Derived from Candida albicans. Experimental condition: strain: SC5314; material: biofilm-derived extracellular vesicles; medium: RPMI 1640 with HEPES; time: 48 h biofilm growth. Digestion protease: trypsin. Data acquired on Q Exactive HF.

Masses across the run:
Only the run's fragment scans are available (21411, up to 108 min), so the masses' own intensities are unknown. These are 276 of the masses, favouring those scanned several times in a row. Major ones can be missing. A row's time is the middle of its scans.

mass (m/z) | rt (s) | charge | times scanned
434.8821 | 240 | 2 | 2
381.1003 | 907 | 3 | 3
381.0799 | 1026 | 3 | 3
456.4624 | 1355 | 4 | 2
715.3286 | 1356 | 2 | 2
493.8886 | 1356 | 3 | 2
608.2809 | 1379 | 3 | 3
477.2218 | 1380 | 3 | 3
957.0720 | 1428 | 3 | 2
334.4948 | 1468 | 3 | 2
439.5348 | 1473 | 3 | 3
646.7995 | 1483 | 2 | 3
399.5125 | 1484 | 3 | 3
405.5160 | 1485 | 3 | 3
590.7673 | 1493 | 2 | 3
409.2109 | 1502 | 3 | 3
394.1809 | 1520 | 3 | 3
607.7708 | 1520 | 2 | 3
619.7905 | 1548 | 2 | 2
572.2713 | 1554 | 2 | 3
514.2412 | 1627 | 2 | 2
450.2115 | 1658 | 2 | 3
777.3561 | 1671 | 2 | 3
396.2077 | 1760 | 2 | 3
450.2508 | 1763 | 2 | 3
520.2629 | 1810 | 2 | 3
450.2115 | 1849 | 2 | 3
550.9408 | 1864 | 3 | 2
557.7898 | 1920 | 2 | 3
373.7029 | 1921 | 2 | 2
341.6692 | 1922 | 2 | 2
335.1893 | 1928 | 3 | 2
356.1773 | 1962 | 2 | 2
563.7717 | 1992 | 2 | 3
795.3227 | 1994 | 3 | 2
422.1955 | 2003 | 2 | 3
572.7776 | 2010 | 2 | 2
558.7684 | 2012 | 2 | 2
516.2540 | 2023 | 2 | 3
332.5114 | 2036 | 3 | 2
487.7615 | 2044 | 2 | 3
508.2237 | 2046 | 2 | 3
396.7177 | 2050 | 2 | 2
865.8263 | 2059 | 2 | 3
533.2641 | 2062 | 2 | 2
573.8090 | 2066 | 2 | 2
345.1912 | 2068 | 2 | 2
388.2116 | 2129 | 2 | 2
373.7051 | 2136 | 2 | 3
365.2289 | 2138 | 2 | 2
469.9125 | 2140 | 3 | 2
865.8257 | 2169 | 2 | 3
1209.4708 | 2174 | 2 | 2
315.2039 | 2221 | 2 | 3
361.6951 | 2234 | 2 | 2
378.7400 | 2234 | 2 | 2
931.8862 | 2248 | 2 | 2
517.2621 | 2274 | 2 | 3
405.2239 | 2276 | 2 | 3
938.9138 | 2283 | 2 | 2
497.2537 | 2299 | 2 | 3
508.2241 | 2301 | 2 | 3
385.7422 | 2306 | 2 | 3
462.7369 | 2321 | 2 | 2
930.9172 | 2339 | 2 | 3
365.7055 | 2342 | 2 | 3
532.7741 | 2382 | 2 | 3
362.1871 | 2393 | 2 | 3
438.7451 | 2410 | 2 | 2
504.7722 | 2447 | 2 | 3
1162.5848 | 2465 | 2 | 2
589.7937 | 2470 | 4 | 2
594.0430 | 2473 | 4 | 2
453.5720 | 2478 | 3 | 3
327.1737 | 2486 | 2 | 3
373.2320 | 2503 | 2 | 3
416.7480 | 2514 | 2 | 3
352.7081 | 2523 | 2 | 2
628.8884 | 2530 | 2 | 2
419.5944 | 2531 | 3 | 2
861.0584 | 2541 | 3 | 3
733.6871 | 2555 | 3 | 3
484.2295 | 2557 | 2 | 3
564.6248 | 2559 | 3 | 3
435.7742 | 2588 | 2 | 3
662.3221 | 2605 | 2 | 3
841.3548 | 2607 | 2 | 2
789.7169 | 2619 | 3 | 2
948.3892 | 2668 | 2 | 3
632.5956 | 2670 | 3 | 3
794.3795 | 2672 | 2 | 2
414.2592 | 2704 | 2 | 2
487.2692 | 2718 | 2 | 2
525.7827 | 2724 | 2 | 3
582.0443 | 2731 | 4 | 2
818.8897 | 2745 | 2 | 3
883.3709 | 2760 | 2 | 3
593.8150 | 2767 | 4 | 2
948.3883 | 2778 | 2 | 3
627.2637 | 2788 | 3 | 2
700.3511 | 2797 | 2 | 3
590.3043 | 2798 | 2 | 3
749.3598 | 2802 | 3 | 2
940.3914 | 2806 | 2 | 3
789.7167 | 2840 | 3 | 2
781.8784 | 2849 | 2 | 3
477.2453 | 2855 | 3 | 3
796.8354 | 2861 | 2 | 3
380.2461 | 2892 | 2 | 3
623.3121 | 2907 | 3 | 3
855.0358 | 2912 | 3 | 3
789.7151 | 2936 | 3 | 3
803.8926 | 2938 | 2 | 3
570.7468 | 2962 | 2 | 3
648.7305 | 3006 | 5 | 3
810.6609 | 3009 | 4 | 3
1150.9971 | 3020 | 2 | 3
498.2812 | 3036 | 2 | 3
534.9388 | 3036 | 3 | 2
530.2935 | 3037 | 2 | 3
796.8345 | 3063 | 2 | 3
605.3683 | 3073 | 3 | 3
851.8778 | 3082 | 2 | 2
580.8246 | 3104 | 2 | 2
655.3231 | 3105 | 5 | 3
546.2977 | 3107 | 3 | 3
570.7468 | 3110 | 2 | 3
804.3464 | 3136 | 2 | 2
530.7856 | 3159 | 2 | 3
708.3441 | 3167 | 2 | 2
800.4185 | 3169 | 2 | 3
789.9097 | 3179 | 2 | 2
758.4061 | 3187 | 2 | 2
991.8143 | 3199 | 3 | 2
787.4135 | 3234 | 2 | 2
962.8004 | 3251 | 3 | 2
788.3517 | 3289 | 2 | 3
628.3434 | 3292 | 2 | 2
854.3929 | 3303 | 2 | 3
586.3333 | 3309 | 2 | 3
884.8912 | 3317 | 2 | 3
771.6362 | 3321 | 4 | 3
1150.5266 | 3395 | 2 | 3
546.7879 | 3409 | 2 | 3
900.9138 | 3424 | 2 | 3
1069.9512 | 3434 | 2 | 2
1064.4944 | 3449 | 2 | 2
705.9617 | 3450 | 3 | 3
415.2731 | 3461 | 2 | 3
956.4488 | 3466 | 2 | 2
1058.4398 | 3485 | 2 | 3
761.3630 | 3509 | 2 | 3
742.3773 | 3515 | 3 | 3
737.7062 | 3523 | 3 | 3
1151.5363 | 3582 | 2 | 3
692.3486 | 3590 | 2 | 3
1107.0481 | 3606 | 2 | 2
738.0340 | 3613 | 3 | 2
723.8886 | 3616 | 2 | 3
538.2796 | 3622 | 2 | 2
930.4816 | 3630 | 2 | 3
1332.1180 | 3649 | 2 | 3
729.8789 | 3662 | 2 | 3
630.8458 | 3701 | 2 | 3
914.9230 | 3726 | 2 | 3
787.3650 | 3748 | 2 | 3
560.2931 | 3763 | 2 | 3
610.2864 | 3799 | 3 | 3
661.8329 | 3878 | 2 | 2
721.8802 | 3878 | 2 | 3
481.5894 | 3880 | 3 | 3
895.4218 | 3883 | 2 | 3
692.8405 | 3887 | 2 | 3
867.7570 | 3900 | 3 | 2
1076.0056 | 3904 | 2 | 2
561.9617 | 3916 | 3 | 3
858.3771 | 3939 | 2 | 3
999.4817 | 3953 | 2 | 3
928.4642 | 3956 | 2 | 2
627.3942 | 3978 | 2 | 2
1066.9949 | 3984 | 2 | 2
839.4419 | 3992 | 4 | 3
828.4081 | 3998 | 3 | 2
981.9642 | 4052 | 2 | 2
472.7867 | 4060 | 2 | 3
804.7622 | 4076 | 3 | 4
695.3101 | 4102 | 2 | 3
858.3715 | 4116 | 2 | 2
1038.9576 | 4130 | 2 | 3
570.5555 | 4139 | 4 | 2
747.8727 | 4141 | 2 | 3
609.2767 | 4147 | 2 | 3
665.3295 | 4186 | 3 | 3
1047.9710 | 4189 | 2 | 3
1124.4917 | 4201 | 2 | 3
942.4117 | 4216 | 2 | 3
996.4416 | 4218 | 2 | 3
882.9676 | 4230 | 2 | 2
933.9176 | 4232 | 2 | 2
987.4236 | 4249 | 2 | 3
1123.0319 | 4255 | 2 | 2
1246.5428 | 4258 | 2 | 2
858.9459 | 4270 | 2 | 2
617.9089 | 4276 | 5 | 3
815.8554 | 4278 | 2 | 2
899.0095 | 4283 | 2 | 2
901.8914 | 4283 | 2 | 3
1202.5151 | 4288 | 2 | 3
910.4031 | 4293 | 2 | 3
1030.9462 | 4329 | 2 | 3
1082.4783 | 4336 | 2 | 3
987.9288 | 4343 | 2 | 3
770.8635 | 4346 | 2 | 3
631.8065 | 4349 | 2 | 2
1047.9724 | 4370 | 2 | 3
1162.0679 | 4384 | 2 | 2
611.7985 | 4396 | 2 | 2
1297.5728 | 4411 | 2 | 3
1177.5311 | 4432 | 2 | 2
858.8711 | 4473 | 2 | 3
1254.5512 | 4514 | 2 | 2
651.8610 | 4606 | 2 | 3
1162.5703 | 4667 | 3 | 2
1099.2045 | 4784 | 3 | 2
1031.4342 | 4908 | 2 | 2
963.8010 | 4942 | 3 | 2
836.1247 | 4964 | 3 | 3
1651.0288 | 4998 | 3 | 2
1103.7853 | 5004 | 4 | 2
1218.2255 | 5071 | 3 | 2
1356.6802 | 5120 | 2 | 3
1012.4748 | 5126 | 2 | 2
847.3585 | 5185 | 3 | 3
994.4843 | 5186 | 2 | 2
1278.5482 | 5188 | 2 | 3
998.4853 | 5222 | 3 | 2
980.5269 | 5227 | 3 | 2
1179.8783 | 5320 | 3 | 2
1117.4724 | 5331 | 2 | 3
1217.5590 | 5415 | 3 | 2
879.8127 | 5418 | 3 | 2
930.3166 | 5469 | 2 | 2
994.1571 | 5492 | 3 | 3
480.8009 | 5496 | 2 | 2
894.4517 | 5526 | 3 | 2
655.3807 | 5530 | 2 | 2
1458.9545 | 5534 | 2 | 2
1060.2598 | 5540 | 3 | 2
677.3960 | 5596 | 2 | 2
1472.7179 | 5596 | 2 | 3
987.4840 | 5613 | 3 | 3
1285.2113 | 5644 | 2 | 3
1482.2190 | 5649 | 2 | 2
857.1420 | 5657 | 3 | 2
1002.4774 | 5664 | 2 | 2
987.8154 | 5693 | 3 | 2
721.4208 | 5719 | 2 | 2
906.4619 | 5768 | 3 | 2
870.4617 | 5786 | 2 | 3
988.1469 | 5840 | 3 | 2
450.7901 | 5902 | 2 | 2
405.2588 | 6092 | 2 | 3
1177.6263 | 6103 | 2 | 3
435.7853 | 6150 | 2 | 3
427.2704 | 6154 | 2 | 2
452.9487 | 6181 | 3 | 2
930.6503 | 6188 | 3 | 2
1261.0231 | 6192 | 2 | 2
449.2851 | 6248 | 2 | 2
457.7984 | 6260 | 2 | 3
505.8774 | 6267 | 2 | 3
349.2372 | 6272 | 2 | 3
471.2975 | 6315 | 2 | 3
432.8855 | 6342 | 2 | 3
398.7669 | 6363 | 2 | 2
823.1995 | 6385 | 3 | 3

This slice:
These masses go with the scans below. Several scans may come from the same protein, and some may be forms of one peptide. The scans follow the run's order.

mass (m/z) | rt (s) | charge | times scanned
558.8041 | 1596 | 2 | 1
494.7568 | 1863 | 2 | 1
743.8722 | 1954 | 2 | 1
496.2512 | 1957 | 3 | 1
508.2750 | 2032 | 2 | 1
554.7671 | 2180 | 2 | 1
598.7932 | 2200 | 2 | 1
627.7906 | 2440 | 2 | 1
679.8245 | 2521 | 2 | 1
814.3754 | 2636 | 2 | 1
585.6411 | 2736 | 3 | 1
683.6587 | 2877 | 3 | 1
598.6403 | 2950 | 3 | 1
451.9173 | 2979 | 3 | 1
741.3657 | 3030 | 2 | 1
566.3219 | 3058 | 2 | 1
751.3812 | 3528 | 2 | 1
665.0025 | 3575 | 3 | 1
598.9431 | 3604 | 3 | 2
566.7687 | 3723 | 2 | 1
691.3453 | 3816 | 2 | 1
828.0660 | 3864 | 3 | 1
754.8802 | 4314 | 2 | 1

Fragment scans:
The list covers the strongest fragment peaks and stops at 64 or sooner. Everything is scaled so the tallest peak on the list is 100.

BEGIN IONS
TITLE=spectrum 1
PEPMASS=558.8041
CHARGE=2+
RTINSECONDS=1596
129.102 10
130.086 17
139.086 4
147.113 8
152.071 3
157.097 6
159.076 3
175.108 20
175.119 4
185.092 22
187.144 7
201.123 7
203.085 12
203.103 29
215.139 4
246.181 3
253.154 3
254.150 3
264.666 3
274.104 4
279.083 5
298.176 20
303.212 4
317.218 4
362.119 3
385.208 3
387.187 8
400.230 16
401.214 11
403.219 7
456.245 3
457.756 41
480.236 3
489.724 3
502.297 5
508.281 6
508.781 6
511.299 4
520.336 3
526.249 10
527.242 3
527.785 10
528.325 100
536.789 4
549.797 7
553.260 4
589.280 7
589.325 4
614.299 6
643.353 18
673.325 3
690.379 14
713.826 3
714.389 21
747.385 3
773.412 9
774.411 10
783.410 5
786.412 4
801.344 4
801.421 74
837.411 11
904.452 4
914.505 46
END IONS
Candidate peptides:
  TTLSADPQRK, probability 0.99
Identified fragments:
- y(1)-H2O+, 129.10
- y(1)-NH3+, 130.09
- y(1)+, 147.11
- int SA, 159.08
- a(2)+, 175.11
- b(2)-H2O+, 185.09
- int TL-CO, 187.14
- int LS, 201.12
- b(2)+, 203.10
- int TL, 215.14
- int SAD, 274.10
- b(3)-H2O+, 298.18
- y(2)+, 303.21
- b(4)-H2O+, 385.21
- int LSAD, 387.19
- y(7)++, 401.21
- b(4)+, 403.22
- b(5)-H2O+, 456.25
- y(8)++, 457.76
- y(9)++, 508.28
- y(9)++ isotope, 508.78
- y(4)-NH3+, 511.30
- y(4)+, 528.33
- precursor-H2O++, 549.80
- b(6)+, 589.28
- y(5)+, 643.35
- y(6)+, 714.39
- y(7)-H2O+, 783.41
- y(7)+, 801.42
- y(8)+, 914.51

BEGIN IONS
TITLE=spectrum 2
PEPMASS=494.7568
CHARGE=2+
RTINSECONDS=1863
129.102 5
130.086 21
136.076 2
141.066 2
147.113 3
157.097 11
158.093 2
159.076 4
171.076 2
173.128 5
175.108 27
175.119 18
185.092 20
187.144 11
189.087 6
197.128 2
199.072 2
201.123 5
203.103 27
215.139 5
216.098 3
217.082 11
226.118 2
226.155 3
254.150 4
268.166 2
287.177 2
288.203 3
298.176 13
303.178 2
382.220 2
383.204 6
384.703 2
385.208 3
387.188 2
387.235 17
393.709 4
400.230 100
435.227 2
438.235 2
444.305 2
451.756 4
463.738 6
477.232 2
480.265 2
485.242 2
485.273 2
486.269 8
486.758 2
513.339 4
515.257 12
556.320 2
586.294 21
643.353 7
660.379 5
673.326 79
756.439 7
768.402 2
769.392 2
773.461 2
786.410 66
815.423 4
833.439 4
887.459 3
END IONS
Compared with scan 1, the neutral mass is about 128.09 Da lighter. Shared peaks include scan 1's b(2)+. Shifted by that mass: scan 1's y(2)+ to 175.12 (y(1)+ here), y(4)+ to 400.23 (y(3)+ here), y(5)+ to 515.26 (y(4)+ here), y(6)+ to 586.29 (y(5)+ here), y(7)+ to 673.33 (y(6)+ here).
Candidate peptides:
  TTLSADPQR, probability 0.99
Identified fragments:
- int SA-H2O, 141.07
- y(1)-NH3+, 158.09
- int SA, 159.08
- int LS-CO, 173.13
- a(2)+, 175.11
- y(1)+, 175.12
- b(2)-H2O+, 185.09
- int TL-CO, 187.14
- int TL-H2O, 197.13
- int LS, 201.12
- b(2)+, 203.10
- int TL, 215.14
- int PQ, 226.12
- b(3)-H2O+, 298.18
- y(2)+, 303.18
- y(3)-H2O+, 382.22
- y(3)-NH3+, 383.20
- y(7)-H2O++, 384.70
- b(4)-H2O+, 385.21
- int LSAD, 387.19
- y(7)++, 393.71
- y(3)+, 400.23
- y(8)-H2O++, 435.23
- y(4)+, 515.26
- y(5)+, 586.29
- y(6)+, 673.33
- y(7)-H2O+, 768.40
- y(7)+, 786.41
- y(8)+, 887.46

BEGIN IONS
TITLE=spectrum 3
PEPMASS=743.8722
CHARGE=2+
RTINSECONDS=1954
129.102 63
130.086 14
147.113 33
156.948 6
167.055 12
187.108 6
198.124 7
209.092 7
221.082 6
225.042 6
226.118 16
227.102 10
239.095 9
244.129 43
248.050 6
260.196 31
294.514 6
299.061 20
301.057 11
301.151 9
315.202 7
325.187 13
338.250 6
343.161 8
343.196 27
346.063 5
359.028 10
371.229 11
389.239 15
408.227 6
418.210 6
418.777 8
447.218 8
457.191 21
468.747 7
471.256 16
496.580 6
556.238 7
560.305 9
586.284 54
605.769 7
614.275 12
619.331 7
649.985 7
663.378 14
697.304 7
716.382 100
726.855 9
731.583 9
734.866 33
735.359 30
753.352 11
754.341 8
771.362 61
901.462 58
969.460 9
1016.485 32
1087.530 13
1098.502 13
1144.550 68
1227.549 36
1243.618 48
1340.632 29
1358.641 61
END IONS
Candidate peptides:
  KDVGADGQPTEELK, probability 0.99
Identified fragments:
- y(1)-H2O+, 129.10
- y(1)-NH3+, 130.09
- y(1)+, 147.11
- b(2)-H2O+, 226.12
- b(2)-NH3+, 227.10
- b(2)+, 244.13
- y(2)+, 260.20
- a(3)+, 315.20
- b(3)-H2O+, 325.19
- int DVGA, 343.16
- b(3)+, 343.20
- y(3)-H2O+, 371.23
- y(3)+, 389.24
- int PTEE, 457.19
- b(5)+, 471.26
- b(6)+, 586.28
- b(12)-NH3++, 605.77
- b(12)++, 614.28
- y(5)+, 619.33
- y(6)+, 716.38
- precursor-H2O++, 734.87
- precursor-NH3++, 735.36
- b(8)-H2O+, 753.35
- b(8)-NH3+, 754.34
- b(8)+, 771.36
- y(8)+, 901.46
- b(10)+, 969.46
- y(9)+, 1016.49
- y(10)+, 1087.53
- b(11)+, 1098.50
- y(11)+, 1144.55
- b(12)+, 1227.55
- y(12)+, 1243.62
- b(13)+, 1340.63
- y(13)+, 1358.64

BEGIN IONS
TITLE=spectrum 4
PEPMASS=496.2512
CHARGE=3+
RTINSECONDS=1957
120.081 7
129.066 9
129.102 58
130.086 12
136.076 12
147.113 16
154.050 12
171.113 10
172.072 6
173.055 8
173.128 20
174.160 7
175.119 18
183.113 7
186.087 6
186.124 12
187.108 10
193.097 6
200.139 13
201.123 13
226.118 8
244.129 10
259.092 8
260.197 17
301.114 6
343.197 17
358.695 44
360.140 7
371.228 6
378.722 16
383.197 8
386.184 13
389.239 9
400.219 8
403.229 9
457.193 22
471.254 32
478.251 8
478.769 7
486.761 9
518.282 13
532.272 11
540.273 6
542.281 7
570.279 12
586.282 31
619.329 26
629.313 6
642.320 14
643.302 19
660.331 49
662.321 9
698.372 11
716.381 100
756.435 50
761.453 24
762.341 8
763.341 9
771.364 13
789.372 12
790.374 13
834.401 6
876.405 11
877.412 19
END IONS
The same neutral mass as scan 3, at another charge and at about the same time. Shared peaks include that scan's b(5)+, b(6)+, b(8)+, y(1)+, y(2)+, y(3)+, y(5)+ and y(6)+.
Candidate peptides:
  KDVGADGQPTEELK, probability 0.99
Identified fragments:
- int GA, 129.07
- y(1)-H2O+, 129.10
- y(1)-NH3+, 130.09
- y(1)+, 147.11
- int DG, 173.06
- int GQ, 186.09
- b(2)-H2O+, 226.12
- b(2)+, 244.13
- int EE, 259.09
- y(2)+, 260.20
- int DGQ, 301.11
- b(3)+, 343.20
- y(6)++, 358.70
- int TEE, 360.14
- y(3)-H2O+, 371.23
- b(8)++, 386.18
- y(3)+, 389.24
- b(4)+, 400.22
- int PTEE, 457.19
- b(5)+, 471.25
- y(4)+, 518.28
- int PTEEL, 570.28
- b(6)+, 586.28
- y(5)+, 619.33
- b(7)+, 643.30
- y(6)-H2O+, 698.37
- y(6)+, 716.38
- b(8)+, 771.36

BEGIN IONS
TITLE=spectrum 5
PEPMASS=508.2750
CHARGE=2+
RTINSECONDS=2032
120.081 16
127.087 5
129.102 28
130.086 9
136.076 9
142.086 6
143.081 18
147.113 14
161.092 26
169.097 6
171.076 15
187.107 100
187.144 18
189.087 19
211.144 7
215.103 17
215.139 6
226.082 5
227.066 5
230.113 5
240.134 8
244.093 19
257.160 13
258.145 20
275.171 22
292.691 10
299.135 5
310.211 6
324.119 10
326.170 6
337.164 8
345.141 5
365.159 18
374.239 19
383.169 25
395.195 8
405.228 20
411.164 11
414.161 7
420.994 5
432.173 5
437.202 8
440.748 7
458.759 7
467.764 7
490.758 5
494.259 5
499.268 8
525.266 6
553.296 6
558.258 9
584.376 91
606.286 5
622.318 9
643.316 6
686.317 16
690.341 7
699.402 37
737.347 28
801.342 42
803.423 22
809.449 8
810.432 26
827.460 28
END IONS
Candidate peptides:
  STQDPLVQK, probability 0.99
Identified fragments:
- y(1)-H2O+, 129.10
- y(1)-NH3+, 130.09
- y(1)+, 147.11
- a(2)+, 161.09
- b(2)-H2O+, 171.08
- b(2)+, 189.09
- y(2)-H2O+, 257.16
- y(2)-NH3+, 258.15
- y(2)+, 275.17
- y(5)++, 292.69
- b(3)-H2O+, 299.14
- int PLV, 310.21
- int DPL, 326.17
- int TQD, 345.14
- y(3)+, 374.24
- y(7)-H2O++, 405.23
- b(4)-H2O+, 414.16
- b(4)+, 432.17
- precursor-H2O++, 499.27
- y(5)+, 584.38
- y(6)+, 699.40
- y(7)-H2O+, 809.45
- y(7)-NH3+, 810.43
- y(7)+, 827.46
Another precursor seems to contribute: DVDGAYM(+15.99)TK (2+, m/z 508.22): b(2)+ 215.10, y(3)+ 395.20, y(4)+ 558.26, y(6)+ 686.32, y(7)+ 801.34

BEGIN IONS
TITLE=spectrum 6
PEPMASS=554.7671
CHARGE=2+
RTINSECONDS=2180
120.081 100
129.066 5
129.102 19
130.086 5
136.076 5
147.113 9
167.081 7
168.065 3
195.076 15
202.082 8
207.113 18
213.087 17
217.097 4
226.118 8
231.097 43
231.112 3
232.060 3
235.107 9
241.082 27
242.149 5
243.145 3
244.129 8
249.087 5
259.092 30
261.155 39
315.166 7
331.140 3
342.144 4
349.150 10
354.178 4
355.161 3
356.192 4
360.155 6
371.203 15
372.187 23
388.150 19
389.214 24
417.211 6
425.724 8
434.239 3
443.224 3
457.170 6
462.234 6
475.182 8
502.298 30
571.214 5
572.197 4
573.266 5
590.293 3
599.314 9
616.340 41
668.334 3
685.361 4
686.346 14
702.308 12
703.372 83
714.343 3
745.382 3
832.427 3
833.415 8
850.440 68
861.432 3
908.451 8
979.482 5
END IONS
Candidate peptides:
  EEFSNLQNK, probability 0.99
Identified fragments:
- F immonium, 120.08
- y(1)-H2O+, 129.10
- y(1)-NH3+, 130.09
- y(1)+, 147.11
- int SN, 202.08
- int FS-CO, 207.11
- int FS-H2O, 217.10
- a(2)+, 231.10
- int FS, 235.11
- b(2)-H2O+, 241.08
- int LQ, 242.15
- y(2)-H2O+, 243.15
- y(2)-NH3+, 244.13
- b(2)+, 259.09
- y(2)+, 261.16
- int SNL, 315.17
- int FSN-H2O, 331.14
- int FSN, 349.15
- int NLQ, 356.19
- y(3)-H2O+, 371.20
- y(3)-NH3+, 372.19
- b(3)-H2O+, 388.15
- y(3)+, 389.21
- y(7)-NH3++, 417.21
- y(7)++, 425.72
- int SNLQ, 443.22
- int FSNL, 462.23
- b(4)-H2O+, 475.18
- y(4)+, 502.30
- y(5)-NH3+, 599.31
- y(5)+, 616.34
- y(6)-H2O+, 685.36
- y(6)-NH3+, 686.35
- b(6)-H2O+, 702.31
- y(6)+, 703.37
- y(7)-H2O+, 832.43
- y(7)-NH3+, 833.42
- y(7)+, 850.44
- y(8)+, 979.48

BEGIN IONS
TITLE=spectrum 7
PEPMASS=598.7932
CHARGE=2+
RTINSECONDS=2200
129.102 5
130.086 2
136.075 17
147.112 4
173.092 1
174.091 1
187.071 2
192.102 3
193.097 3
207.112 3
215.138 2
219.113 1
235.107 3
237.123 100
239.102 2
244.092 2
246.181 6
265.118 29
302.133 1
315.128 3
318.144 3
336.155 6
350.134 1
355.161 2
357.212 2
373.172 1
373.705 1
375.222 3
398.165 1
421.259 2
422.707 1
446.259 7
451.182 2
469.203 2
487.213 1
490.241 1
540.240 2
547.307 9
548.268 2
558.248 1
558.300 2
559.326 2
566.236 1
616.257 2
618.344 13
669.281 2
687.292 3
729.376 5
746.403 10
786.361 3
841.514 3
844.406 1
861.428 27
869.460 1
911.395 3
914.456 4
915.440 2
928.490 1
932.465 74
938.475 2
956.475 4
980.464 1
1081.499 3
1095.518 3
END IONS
Candidate peptides:
  TYADQATAEVK, probability 0.99
Identified fragments:
- y(1)-H2O+, 129.10
- y(1)-NH3+, 130.09
- Y immonium, 136.08
- y(1)+, 147.11
- int AT, 173.09
- int AD, 187.07
- int YA-CO, 207.11
- int YA, 235.11
- a(2)+, 237.12
- int DQ, 244.09
- y(2)+, 246.18
- b(2)+, 265.12
- int TAE, 302.13
- int ADQ, 315.13
- b(3)-H2O+, 318.14
- b(3)+, 336.16
- int YAD, 350.13
- y(3)-H2O+, 357.21
- int ATAE, 373.17
- y(7)++, 373.71
- y(3)+, 375.22
- y(8)-NH3++, 422.71
- y(4)+, 446.26
- b(4)+, 451.18
- y(5)+, 547.31
- y(10)++, 548.27
- y(6)+, 618.34
- y(7)-NH3+, 729.38
- y(7)+, 746.40
- y(8)-NH3+, 844.41
- y(8)+, 861.43
- y(9)-H2O+, 914.46
- y(9)-NH3+, 915.44
- y(9)+, 932.47

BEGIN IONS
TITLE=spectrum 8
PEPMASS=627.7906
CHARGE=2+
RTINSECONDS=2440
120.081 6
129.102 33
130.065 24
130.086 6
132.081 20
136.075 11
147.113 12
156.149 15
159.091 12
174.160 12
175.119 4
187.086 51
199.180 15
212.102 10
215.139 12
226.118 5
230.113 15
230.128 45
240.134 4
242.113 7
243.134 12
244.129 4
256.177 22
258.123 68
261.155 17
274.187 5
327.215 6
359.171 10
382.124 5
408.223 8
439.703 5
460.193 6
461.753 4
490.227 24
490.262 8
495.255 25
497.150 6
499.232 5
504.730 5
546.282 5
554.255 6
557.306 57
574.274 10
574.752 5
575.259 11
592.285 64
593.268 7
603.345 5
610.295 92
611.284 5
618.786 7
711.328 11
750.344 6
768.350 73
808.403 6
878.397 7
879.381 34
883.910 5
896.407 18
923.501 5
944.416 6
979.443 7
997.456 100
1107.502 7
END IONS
Candidate peptides:
  AWTQGTDSFNK, probability 0.99
Identified fragments:
- F immonium, 120.08
- y(1)-H2O+, 129.10
- y(1)-NH3+, 130.09
- y(1)+, 147.11
- W immonium, 159.09
- int TQ-H2O, 212.10
- int TQ, 230.11
- a(2)+, 230.13
- y(2)-NH3+, 244.13
- b(2)+, 258.12
- y(2)+, 261.16
- b(3)+, 359.17
- y(3)+, 408.22
- y(8)-H2O++, 439.70
- y(9)-H2O++, 490.23
- y(4)+, 495.26
- y(9)++, 499.23
- precursor-H2O++, 618.79
- y(6)+, 711.33
- y(7)-H2O+, 750.34
- y(7)+, 768.35
- y(8)-H2O+, 878.40
- y(8)-NH3+, 879.38
- y(8)+, 896.41
- y(9)-H2O+, 979.44
- y(9)+, 997.46

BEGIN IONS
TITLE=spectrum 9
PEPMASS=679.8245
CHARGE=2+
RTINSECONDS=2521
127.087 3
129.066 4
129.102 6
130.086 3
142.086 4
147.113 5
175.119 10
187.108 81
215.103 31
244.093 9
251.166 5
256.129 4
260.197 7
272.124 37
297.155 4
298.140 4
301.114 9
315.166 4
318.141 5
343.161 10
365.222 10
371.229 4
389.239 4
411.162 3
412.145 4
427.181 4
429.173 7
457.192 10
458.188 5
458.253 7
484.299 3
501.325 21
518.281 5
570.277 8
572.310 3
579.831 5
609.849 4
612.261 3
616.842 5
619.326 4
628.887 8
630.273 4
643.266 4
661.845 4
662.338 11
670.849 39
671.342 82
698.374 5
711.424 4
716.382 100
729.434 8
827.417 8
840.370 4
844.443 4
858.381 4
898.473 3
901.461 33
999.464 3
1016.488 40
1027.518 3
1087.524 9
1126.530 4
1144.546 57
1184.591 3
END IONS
Relative to scan 3, this peptide measures about 128.10 Da lighter. Recurring here: scan 3's y(2)+, y(3)+, y(5)+, y(6)+, y(8)+, y(9)+, y(10)+ and y(11)+. Shifted by that mass: scan 3's b(3)+ to 215.10 (b(2)+ here), b(5)+ to 343.16 (b(4)+ here), b(6)+ to 458.19 (b(5)+ here), b(8)+ to 643.27 (b(7)+ here).
Candidate peptides:
  DVGADGQPTEELK, probability 0.99
Identified fragments:
- int GA, 129.07
- y(1)-H2O+, 129.10
- y(1)-NH3+, 130.09
- y(1)+, 147.11
- a(2)+, 187.11
- b(2)+, 215.10
- int GAD, 244.09
- y(2)+, 260.20
- b(3)+, 272.12
- int DGQ, 301.11
- a(4)+, 315.17
- b(4)+, 343.16
- y(3)-H2O+, 371.23
- y(3)+, 389.24
- int PTEE, 457.19
- b(5)+, 458.19
- y(4)+, 518.28
- int PTEEL, 570.28
- y(5)+, 619.33
- b(7)+, 643.27
- y(6)-H2O+, 698.37
- y(6)+, 716.38
- y(7)-NH3+, 827.42
- y(7)+, 844.44
- y(8)+, 901.46
- y(9)-NH3+, 999.46
- y(9)+, 1016.49
- y(10)+, 1087.52
- y(11)-H2O+, 1126.53
- y(11)+, 1144.55

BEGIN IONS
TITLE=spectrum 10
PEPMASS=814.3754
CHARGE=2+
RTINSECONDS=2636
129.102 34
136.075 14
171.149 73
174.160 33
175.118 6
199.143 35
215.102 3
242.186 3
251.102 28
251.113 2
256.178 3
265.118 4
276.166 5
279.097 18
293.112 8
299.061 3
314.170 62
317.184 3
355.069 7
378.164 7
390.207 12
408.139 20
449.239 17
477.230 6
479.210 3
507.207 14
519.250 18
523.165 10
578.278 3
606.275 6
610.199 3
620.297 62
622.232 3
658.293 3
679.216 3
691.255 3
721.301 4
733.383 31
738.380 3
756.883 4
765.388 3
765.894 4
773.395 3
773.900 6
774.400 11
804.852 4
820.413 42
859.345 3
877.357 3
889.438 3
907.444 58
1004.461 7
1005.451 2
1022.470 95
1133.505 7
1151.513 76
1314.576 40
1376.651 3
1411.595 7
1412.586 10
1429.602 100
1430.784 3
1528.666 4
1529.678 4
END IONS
Candidate peptides:
  VVDYEDSSITENTR, probability 0.99
Identified fragments:
- Y immonium, 136.08
- a(2)+, 171.15
- y(1)+, 175.12
- b(2)+, 199.14
- int VD, 215.10
- int DY-CO, 251.10
- int YE-CO, 265.12
- y(2)+, 276.17
- int DY, 279.10
- int YE, 293.11
- b(3)+, 314.17
- int VDY, 378.16
- y(3)+, 390.21
- int DYE, 408.14
- a(4)+, 449.24
- b(4)+, 477.23
- int VDYE, 507.21
- y(4)+, 519.25
- int DYED, 523.17
- a(5)+, 578.28
- b(5)+, 606.28
- y(5)+, 620.30
- b(6)+, 721.30
- y(6)+, 733.38
- y(7)+, 820.41
- b(8)-H2O+, 877.36
- y(8)-H2O+, 889.44
- y(8)+, 907.44
- y(9)-H2O+, 1004.46
- y(9)-NH3+, 1005.45
- y(9)+, 1022.47
- y(10)-H2O+, 1133.51
- y(10)+, 1151.51
- y(11)+, 1314.58
- y(12)-H2O+, 1411.60
- y(12)-NH3+, 1412.59
- y(12)+, 1429.60
- y(13)+, 1528.67
- y(13)+ isotope, 1529.68

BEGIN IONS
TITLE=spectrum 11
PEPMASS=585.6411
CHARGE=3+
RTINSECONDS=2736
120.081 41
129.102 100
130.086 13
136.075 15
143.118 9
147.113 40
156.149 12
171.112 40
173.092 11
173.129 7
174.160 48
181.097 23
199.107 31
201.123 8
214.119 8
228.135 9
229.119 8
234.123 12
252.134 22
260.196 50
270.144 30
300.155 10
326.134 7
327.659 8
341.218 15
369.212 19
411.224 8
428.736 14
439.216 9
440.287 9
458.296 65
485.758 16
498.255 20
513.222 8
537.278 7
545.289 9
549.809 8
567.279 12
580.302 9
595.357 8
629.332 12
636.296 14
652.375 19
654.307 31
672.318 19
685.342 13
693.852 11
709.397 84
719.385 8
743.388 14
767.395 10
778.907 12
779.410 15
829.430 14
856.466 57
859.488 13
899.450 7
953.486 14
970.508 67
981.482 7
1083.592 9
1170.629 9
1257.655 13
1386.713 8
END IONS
Candidate peptides:
  PTAVESSINFGGHPTIK, probability 0.99
Identified fragments:
- F immonium, 120.08
- y(1)-H2O+, 129.10
- y(1)-NH3+, 130.09
- y(1)+, 147.11
- a(2)+, 171.11
- int TA, 173.09
- int SI-CO, 173.13
- b(2)-H2O+, 181.10
- b(2)+, 199.11
- int SI, 201.12
- int IN, 228.14
- int VE, 229.12
- b(3)-H2O+, 252.13
- y(2)+, 260.20
- b(3)+, 270.14
- int AVE, 300.16
- a(4)+, 341.22
- b(4)+, 369.21
- y(8)++, 428.74
- y(4)-H2O+, 440.29
- y(4)+, 458.30
- y(9)++, 485.76
- b(5)+, 498.26
- b(6)-H2O+, 567.28
- y(5)+, 595.36
- y(12)++, 629.33
- y(6)+, 652.38
- b(7)-H2O+, 654.31
- b(7)+, 672.32
- y(13)-NH3++, 685.34
- y(13)++, 693.85
- y(7)+, 709.40
- y(14)++, 743.39
- b(8)-H2O+, 767.40
- y(15)++, 778.91
- y(15)++ isotope, 779.41
- y(16)++, 829.43
- y(8)+, 856.47
- b(9)+, 899.45
- y(9)-NH3+, 953.49
- y(9)+, 970.51
- y(10)+, 1083.59
- y(11)+, 1170.63
- y(12)+, 1257.66

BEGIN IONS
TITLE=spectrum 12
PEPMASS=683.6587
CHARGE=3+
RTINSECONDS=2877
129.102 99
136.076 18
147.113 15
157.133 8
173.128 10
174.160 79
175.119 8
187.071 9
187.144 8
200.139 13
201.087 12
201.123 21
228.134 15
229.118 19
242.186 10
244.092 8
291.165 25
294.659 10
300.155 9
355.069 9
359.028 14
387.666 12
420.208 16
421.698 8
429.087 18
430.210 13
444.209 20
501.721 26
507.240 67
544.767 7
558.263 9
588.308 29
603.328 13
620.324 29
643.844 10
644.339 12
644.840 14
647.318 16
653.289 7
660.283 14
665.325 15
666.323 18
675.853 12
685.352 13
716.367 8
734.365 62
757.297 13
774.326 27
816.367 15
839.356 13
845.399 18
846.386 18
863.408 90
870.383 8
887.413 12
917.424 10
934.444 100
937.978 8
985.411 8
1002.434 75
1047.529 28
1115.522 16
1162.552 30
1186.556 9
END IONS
Candidate peptides:
  ADKESENLDLAENLSEGSK, probability 0.99
Identified fragments:
- y(1)-H2O+, 129.10
- y(1)+, 147.11
- int LS-CO, 173.13
- b(2)+, 187.07
- int NL-CO, 200.14
- int AE, 201.09
- int LS, 201.12
- int NL, 228.13
- int LD, 229.12
- int EN, 244.09
- y(3)+, 291.17
- int DLA, 300.16
- b(7)++, 387.67
- y(4)+, 420.21
- b(4)+, 444.21
- b(9)++, 501.72
- y(5)+, 507.24
- b(10)++, 558.26
- y(6)+, 620.32
- b(6)+, 660.28
- y(7)+, 734.37
- b(7)-NH3+, 757.30
- b(7)+, 774.33
- y(8)-H2O+, 845.40
- y(8)-NH3+, 846.39
- y(8)+, 863.41
- b(8)-NH3+, 870.38
- b(8)+, 887.41
- y(9)-NH3+, 917.42
- y(9)+, 934.44
- b(9)-NH3+, 985.41
- b(9)+, 1002.43
- y(10)+, 1047.53
- b(10)+, 1115.52
- y(11)+, 1162.55
- b(11)+, 1186.56

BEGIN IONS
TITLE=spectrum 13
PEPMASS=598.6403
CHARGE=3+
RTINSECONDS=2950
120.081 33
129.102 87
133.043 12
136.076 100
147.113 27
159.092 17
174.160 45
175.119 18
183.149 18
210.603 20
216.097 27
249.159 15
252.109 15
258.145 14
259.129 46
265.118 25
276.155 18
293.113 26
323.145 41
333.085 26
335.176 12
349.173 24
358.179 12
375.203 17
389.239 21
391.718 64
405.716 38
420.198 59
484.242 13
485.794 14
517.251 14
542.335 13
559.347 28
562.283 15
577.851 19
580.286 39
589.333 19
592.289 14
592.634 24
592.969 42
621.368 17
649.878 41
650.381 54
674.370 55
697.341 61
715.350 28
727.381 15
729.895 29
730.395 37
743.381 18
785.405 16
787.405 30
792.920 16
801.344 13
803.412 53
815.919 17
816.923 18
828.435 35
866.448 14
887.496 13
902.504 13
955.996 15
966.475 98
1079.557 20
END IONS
Candidate peptides:
  HNAPPPTLYEDGLLEK, probability 0.99
Identified fragments:
- y(1)-H2O+, 129.10
- Y immonium, 136.08
- y(1)+, 147.11
- b(4)++, 210.60
- b(2)+, 252.11
- y(2)-H2O+, 258.15
- b(5)++, 259.13
- int YE-CO, 265.12
- y(2)+, 276.16
- int YE, 293.11
- b(3)+, 323.15
- b(7)-H2O++, 349.17
- b(7)++, 358.18
- y(3)+, 389.24
- b(8)-H2O++, 405.72
- b(4)+, 420.20
- b(5)+, 517.25
- y(5)+, 559.35
- precursor-H2O+++, 592.63
- precursor-NH3+++, 592.97
- y(6)+, 674.37
- b(7)-H2O+, 697.34
- b(7)+, 715.35
- y(13)-H2O++, 727.38
- y(7)-H2O+, 785.41
- y(7)+, 803.41
- b(8)+, 828.44
- y(8)+, 966.48
- y(9)+, 1079.56

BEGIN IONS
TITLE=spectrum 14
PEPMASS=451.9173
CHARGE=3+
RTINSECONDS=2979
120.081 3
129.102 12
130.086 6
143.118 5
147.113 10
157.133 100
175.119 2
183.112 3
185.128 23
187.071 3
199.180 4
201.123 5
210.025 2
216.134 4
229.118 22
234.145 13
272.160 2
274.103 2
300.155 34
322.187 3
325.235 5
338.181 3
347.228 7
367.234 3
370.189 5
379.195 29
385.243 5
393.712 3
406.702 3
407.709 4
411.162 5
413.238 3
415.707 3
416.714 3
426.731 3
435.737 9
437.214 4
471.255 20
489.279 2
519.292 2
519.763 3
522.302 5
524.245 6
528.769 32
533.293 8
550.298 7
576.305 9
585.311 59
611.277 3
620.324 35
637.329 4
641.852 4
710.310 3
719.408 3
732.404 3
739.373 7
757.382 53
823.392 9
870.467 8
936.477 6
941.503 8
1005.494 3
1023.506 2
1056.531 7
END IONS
Candidate peptides:
  AILDAIHSGELSK, probability 0.99
Identified fragments:
- y(1)-H2O+, 129.10
- y(1)-NH3+, 130.09
- y(1)+, 147.11
- a(2)+, 157.13
- int LS-H2O, 183.11
- b(2)+, 185.13
- int DA, 187.07
- int LS, 201.12
- y(2)-H2O+, 216.13
- int LD, 229.12
- y(2)+, 234.15
- int SGE, 274.10
- int LDA, 300.16
- int AIH, 322.19
- int IHS, 338.18
- y(3)+, 347.23
- y(7)-H2O++, 370.19
- y(7)++, 379.20
- a(4)+, 385.24
- int HSGE, 411.16
- b(4)+, 413.24
- y(8)-H2O++, 426.73
- y(8)++, 435.74
- int DAIH, 437.21
- y(9)++, 471.26
- y(10)-H2O++, 519.76
- y(10)++, 528.77
- y(5)+, 533.29
- y(11)-H2O++, 576.31
- y(11)++, 585.31
- y(6)+, 620.32
- y(12)++, 641.85
- y(7)-H2O+, 739.37
- y(7)+, 757.38
- y(8)+, 870.47
- y(9)+, 941.50
- y(10)+, 1056.53

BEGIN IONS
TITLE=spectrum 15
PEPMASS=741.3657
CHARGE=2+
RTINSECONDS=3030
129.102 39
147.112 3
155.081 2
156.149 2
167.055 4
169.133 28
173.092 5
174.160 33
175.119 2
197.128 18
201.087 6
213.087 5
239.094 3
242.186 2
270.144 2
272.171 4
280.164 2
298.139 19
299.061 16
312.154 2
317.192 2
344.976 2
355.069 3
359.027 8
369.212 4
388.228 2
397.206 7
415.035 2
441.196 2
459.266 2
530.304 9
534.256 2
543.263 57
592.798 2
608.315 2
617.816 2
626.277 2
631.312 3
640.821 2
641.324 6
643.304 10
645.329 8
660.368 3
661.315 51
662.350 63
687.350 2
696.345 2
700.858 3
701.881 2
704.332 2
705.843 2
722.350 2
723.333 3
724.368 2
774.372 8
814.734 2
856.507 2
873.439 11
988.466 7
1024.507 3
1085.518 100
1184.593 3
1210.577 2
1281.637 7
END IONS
Candidate peptides:
  AEPVPDVEDAAAAAR, probability 0.99
Identified fragments:
- int PV-CO, 169.13
- a(2)+, 173.09
- y(1)+, 175.12
- int PV, 197.13
- b(2)+, 201.09
- int PD, 213.09
- a(3)+, 270.14
- b(3)+, 298.14
- int VPD, 312.15
- y(3)+, 317.19
- a(4)+, 369.21
- y(4)+, 388.23
- b(4)+, 397.21
- int PDVE, 441.20
- y(5)+, 459.27
- y(6)+, 530.30
- y(11)-H2O++, 534.26
- y(11)++, 543.26
- y(12)++, 592.80
- y(13)++, 641.32
- y(7)+, 645.33
- y(14)++, 705.84
- y(8)+, 774.37
- y(9)+, 873.44
- y(10)+, 988.47
- y(11)+, 1085.52
- y(12)+, 1184.59
- y(13)+, 1281.64

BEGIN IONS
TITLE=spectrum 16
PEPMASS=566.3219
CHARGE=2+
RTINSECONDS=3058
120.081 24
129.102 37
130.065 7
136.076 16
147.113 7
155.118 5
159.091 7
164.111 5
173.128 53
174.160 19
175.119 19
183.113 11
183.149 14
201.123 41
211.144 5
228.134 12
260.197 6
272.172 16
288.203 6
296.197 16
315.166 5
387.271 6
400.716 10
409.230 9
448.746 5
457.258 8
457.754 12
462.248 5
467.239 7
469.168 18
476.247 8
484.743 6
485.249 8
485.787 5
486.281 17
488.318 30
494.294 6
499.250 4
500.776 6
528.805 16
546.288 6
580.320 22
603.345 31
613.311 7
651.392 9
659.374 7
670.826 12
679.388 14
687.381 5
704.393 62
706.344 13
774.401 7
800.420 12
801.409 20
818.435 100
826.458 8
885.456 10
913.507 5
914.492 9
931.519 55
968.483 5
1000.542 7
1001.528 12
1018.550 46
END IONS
Candidate peptides:
  LSLNTDTVIR, probability 0.99
Identified fragments:
- a(2)+, 173.13
- y(1)+, 175.12
- b(2)-H2O+, 183.11
- b(2)+, 201.12
- int LN, 228.13
- y(2)+, 288.20
- b(3)-H2O+, 296.20
- int SLN, 315.17
- y(3)+, 387.27
- y(7)-H2O++, 400.72
- y(8)-H2O++, 457.26
- y(8)-NH3++, 457.75
- y(4)+, 488.32
- y(9)-H2O++, 500.78
- y(5)+, 603.35
- y(6)+, 704.39
- y(7)-H2O+, 800.42
- y(7)-NH3+, 801.41
- y(7)+, 818.44
- y(8)-H2O+, 913.51
- y(8)-NH3+, 914.49
- y(8)+, 931.52
- y(9)-H2O+, 1000.54
- y(9)-NH3+, 1001.53
- y(9)+, 1018.55

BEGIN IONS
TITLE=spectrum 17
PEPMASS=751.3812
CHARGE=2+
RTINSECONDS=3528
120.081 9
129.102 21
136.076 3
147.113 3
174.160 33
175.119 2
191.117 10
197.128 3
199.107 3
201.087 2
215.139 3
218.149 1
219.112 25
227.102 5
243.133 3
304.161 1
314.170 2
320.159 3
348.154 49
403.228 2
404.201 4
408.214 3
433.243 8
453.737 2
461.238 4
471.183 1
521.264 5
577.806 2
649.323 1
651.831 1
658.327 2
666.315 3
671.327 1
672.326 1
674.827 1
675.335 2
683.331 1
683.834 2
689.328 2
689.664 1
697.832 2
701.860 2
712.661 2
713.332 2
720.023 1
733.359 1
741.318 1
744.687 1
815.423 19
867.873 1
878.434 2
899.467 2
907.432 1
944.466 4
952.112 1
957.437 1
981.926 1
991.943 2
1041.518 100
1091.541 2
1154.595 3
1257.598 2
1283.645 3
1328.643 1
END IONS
Candidate peptides:
  FAEIPEPLTAEER, probability 0.99
Identified fragments:
- F immonium, 120.08
- y(1)+, 175.12
- a(2)+, 191.12
- int LT-H2O, 197.13
- int PE-CO, 199.11
- int AE, 201.09
- int LT, 215.14
- b(2)+, 219.11
- int PE, 227.10
- int EI, 243.13
- y(2)+, 304.16
- int AEI, 314.17
- a(3)+, 320.16
- b(3)+, 348.15
- y(7)++, 408.21
- a(4)+, 433.24
- b(4)+, 461.24
- y(9)++, 521.26
- y(10)++, 577.81
- y(7)+, 815.42
- y(8)+, 944.47
- y(9)+, 1041.52
- y(10)+, 1154.60
- y(11)+, 1283.65

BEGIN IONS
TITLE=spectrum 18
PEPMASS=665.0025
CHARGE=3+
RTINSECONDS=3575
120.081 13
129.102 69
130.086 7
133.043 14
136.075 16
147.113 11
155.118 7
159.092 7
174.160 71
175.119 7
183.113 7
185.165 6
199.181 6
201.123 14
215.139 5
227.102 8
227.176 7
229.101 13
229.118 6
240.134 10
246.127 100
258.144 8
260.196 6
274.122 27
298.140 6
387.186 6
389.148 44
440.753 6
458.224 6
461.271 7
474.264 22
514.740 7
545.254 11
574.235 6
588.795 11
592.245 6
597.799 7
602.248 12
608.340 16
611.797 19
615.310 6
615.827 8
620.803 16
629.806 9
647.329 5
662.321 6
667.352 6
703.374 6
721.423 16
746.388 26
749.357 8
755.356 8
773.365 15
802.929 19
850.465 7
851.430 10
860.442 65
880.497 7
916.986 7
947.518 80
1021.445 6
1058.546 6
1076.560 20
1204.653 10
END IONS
Candidate peptides:
  C(+57.02)LDLSAEKEPEIFNSIK, probability 0.99
Identified fragments:
- F immonium, 120.08
- y(1)-H2O+, 129.10
- y(1)-NH3+, 130.09
- a(1)+, 133.04
- y(1)+, 147.11
- int LS-H2O, 183.11
- int LS, 201.12
- int EP, 227.10
- int LD, 229.12
- int EK-H2O, 240.13
- a(2)+, 246.13
- int EK, 258.14
- y(2)+, 260.20
- b(2)+, 274.12
- int EKE, 387.19
- b(3)+, 389.15
- int AEKE, 458.22
- y(4)+, 461.27
- y(8)++, 474.26
- b(9)-H2O++, 514.74
- y(5)+, 608.34
- y(11)++, 667.35
- y(6)+, 721.42
- y(13)++, 746.39
- y(14)++, 802.93
- y(7)+, 850.47
- y(15)-H2O++, 851.43
- y(15)++, 860.44
- y(16)++, 916.99
- y(8)+, 947.52
- y(9)-H2O+, 1058.55
- y(9)+, 1076.56
- y(10)+, 1204.65

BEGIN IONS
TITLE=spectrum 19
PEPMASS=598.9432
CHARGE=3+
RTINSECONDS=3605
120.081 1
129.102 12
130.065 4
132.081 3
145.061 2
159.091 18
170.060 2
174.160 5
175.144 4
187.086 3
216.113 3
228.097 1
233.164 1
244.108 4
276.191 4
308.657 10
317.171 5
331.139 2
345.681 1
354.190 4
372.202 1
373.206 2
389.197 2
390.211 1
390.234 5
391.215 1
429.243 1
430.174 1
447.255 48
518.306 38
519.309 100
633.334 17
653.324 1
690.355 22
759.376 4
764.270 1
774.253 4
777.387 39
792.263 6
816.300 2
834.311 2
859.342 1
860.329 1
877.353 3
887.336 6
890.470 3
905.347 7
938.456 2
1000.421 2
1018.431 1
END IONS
Candidate peptides: no confident match

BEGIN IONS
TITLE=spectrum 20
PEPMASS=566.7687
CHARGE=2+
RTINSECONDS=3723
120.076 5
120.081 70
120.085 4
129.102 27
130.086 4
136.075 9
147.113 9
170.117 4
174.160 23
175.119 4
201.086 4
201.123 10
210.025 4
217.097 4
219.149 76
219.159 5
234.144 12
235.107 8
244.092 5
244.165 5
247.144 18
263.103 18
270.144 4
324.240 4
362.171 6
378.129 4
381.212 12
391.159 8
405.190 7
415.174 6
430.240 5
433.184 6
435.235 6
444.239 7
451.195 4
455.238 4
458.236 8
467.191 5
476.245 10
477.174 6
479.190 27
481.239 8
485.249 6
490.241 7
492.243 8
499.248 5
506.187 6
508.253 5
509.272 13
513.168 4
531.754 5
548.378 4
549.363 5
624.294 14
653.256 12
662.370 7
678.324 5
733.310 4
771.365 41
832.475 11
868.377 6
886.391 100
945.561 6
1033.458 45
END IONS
Candidate peptides:
  VFDFDQFSK, probability 0.99
Identified fragments:
- F immonium, 120.08
- y(1)-H2O+, 129.10
- y(1)-NH3+, 130.09
- y(1)+, 147.11
- int FS-H2O, 217.10
- a(2)+, 219.15
- y(2)+, 234.14
- int FS, 235.11
- int DQ, 244.09
- b(2)+, 247.14
- int FD, 263.10
- b(3)+, 362.17
- int DFD, 378.13
- y(3)+, 381.21
- int FDQ, 391.16
- y(4)-NH3+, 492.24
- int DFDQ, 506.19
- y(4)+, 509.27
- y(5)+, 624.29
- y(6)+, 771.37
- y(7)-H2O+, 868.38
- y(7)+, 886.39
- y(8)+, 1033.46

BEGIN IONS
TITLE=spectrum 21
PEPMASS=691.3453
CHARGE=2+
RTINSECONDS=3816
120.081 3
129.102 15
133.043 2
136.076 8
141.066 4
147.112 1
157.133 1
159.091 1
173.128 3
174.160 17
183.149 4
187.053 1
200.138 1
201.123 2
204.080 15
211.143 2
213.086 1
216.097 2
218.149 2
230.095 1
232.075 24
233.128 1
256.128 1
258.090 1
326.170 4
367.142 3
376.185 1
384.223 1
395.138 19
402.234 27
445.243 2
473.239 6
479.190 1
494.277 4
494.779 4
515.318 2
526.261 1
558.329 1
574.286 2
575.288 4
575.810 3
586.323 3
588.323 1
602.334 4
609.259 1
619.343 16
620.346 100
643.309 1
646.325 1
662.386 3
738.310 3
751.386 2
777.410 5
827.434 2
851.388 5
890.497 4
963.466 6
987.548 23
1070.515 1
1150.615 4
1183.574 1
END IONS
Candidate peptides:
  C(+57.02)AYPIDFIPSAK, probability 0.99
Identified fragments:
- F immonium, 120.08
- y(1)-H2O+, 129.10
- a(1)+, 133.04
- Y immonium, 136.08
- y(1)+, 147.11
- int PI-CO, 183.15
- y(2)-H2O+, 200.14
- y(2)-NH3+, 201.12
- a(2)+, 204.08
- int PI, 211.14
- y(2)+, 218.15
- b(2)+, 232.08
- int PSA, 256.13
- int PID, 326.17
- a(3)+, 367.14
- int IDF, 376.19
- y(4)-H2O+, 384.22
- b(3)+, 395.14
- y(4)+, 402.23
- int AYPI, 445.24
- int PIDF, 473.24
- y(9)++, 494.28
- y(9)++ isotope, 494.78
- y(5)+, 515.32
- y(10)++, 575.81
- int PIDFI, 586.32
- y(6)+, 662.39
- y(7)+, 777.41
- y(8)+, 890.50
- y(9)+, 987.55
- y(10)+, 1150.62

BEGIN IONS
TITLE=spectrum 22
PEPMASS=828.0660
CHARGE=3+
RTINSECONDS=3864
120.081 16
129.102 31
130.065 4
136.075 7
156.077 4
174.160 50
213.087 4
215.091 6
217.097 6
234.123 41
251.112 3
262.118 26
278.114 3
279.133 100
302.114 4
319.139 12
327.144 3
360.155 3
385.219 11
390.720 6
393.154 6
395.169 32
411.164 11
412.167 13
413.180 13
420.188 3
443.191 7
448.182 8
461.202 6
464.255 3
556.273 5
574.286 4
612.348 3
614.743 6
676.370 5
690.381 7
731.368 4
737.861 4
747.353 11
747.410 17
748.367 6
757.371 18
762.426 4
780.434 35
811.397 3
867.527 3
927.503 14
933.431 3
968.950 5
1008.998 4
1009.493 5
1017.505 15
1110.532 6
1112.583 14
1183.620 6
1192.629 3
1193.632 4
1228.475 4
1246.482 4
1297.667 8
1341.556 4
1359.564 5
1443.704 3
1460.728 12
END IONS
Candidate peptides:
  NFGEPDFTIYNAGQFPANIHTK selected as M+1, probability 0.99
Identified fragments:
- F immonium, 120.08
- y(1)-H2O+, 129.10
- Y immonium, 136.08
- a(2)+, 234.12
- b(2)+, 262.12
- b(3)-NH3+, 302.11
- b(3)+, 319.14
- int PDF, 360.16
- y(3)+, 385.22
- y(7)++, 390.72
- a(4)+, 420.19
- b(4)+, 448.18
- int PDFT, 461.20
- y(8)++, 464.26
- int PDFTI, 574.29
- y(5)+, 612.35
- y(7)-H2O+, 762.43
- y(7)+, 780.43
- y(8)+, 927.50
- y(18)-NH3++, 1009.00
- y(18)-NH3++ isotope, 1009.49
- y(18)++, 1017.51
- y(20)++, 1110.53
- y(10)+, 1112.58
- y(11)+, 1183.62
- y(12)+, 1297.67
- y(13)-NH3+, 1443.70
- y(13)+, 1460.73

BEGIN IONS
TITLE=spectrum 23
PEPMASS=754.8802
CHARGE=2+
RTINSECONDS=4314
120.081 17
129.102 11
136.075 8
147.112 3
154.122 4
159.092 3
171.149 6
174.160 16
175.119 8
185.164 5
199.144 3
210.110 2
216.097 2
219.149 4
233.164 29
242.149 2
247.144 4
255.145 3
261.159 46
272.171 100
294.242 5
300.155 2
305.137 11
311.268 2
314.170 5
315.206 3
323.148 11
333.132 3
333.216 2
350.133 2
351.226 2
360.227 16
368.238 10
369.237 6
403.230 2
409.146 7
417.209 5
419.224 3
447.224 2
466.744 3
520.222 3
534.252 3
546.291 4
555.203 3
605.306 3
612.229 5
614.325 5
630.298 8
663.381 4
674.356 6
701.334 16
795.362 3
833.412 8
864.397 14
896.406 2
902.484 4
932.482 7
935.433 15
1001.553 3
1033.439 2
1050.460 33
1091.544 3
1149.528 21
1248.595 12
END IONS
Candidate peptides:
  LFVVDAYAGWDPR, probability 0.99
Identified fragments:
- F immonium, 120.08
- Y immonium, 136.08
- W immonium, 159.09
- int VV-CO, 171.15
- y(1)+, 175.12
- int VV, 199.14
- int FV-CO, 219.15
- a(2)+, 233.16
- int FV, 247.14
- y(2)-NH3+, 255.15
- b(2)+, 261.16
- y(2)+, 272.17
- int VVD, 314.17
- int DAY, 350.13
- b(3)+, 360.23
- y(5)+, 630.30
- y(6)+, 701.33
- y(7)+, 864.40
- y(8)+, 935.43
- y(9)-NH3+, 1033.44
- y(9)+, 1050.46
- y(10)+, 1149.53
- y(11)+, 1248.60

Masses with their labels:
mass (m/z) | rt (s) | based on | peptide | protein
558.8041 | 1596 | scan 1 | TTLSADPQRK | PCK1
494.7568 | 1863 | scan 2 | TTLSADPQR | PCK1
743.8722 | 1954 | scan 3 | KDVGADGQPTEELK | TMEM205-like domain-containing protein (A0A1D8PFM0)
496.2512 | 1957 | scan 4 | KDVGADGQPTEELK | TMEM205-like domain-containing protein (A0A1D8PFM0)
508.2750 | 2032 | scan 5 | STQDPLVQK | PCK1
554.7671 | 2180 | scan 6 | EEFSNLQNK | TMEM205-like domain-containing protein (A0A1D8PFM0)
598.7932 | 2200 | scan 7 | TYADQATAEVK | PCK1
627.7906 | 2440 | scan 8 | AWTQGTDSFNK | PCK1
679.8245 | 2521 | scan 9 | DVGADGQPTEELK | TMEM205-like domain-containing protein (A0A1D8PFM0)
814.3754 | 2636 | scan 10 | VVDYEDSSITENTR | a variant or close relative of PCK1
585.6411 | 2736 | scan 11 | PTAVESSINFGGHPTIK | a variant or close relative of PCK1
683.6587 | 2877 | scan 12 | ADKESENLDLAENLSEGSK | Uncharacterized protein (Q5A1M5)
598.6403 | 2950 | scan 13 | HNAPPPTLYEDGLLEK | PCK1
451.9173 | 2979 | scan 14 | AILDAIHSGELSK | PCK1
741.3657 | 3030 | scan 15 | AEPVPDVEDAAAAAR | Uncharacterized protein (Q5A1M5)
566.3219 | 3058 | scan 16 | LSLNTDTVIR | PCK1
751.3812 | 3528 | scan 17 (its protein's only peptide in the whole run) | FAEIPEPLTAEER | ADE17 (rests on one peptide)
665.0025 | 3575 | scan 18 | C(+57.02)LDLSAEKEPEIFNSIK | PCK1
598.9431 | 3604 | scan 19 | unassigned | -
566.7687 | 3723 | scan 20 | VFDFDQFSK | Uncharacterized protein (Q5A9E7)
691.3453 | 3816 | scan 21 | C(+57.02)AYPIDFIPSAK | PCK1
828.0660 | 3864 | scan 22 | NFGEPDFTIYNAGQFPANIHTK selected as M+1 | PCK1
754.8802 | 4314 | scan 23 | LFVVDAYAGWDPR | a variant or close relative of PCK1

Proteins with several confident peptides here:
- Scans 1, 2, 5, 7, 8, 10, 11, 13, 14, 16, 18, 21, 22 and 23: 14 peptides of Phosphoenolpyruvate carboxykinase (ATP) (PCK1, O13434) or of its close relatives.
- Scans 3, 4, 6 and 9: 3 peptides of TMEM205-like domain-containing protein (CAALFM_C113190WA, A0A1D8PFM0). These scans cover residues 43-51 and 116-129 of its 169 residues.
- Scans 12 and 15: 2 peptides of Uncharacterized protein (CAALFM_C501000CA, Q5A1M5). These scans cover residues 106-124 and 205-219 of its 234 residues.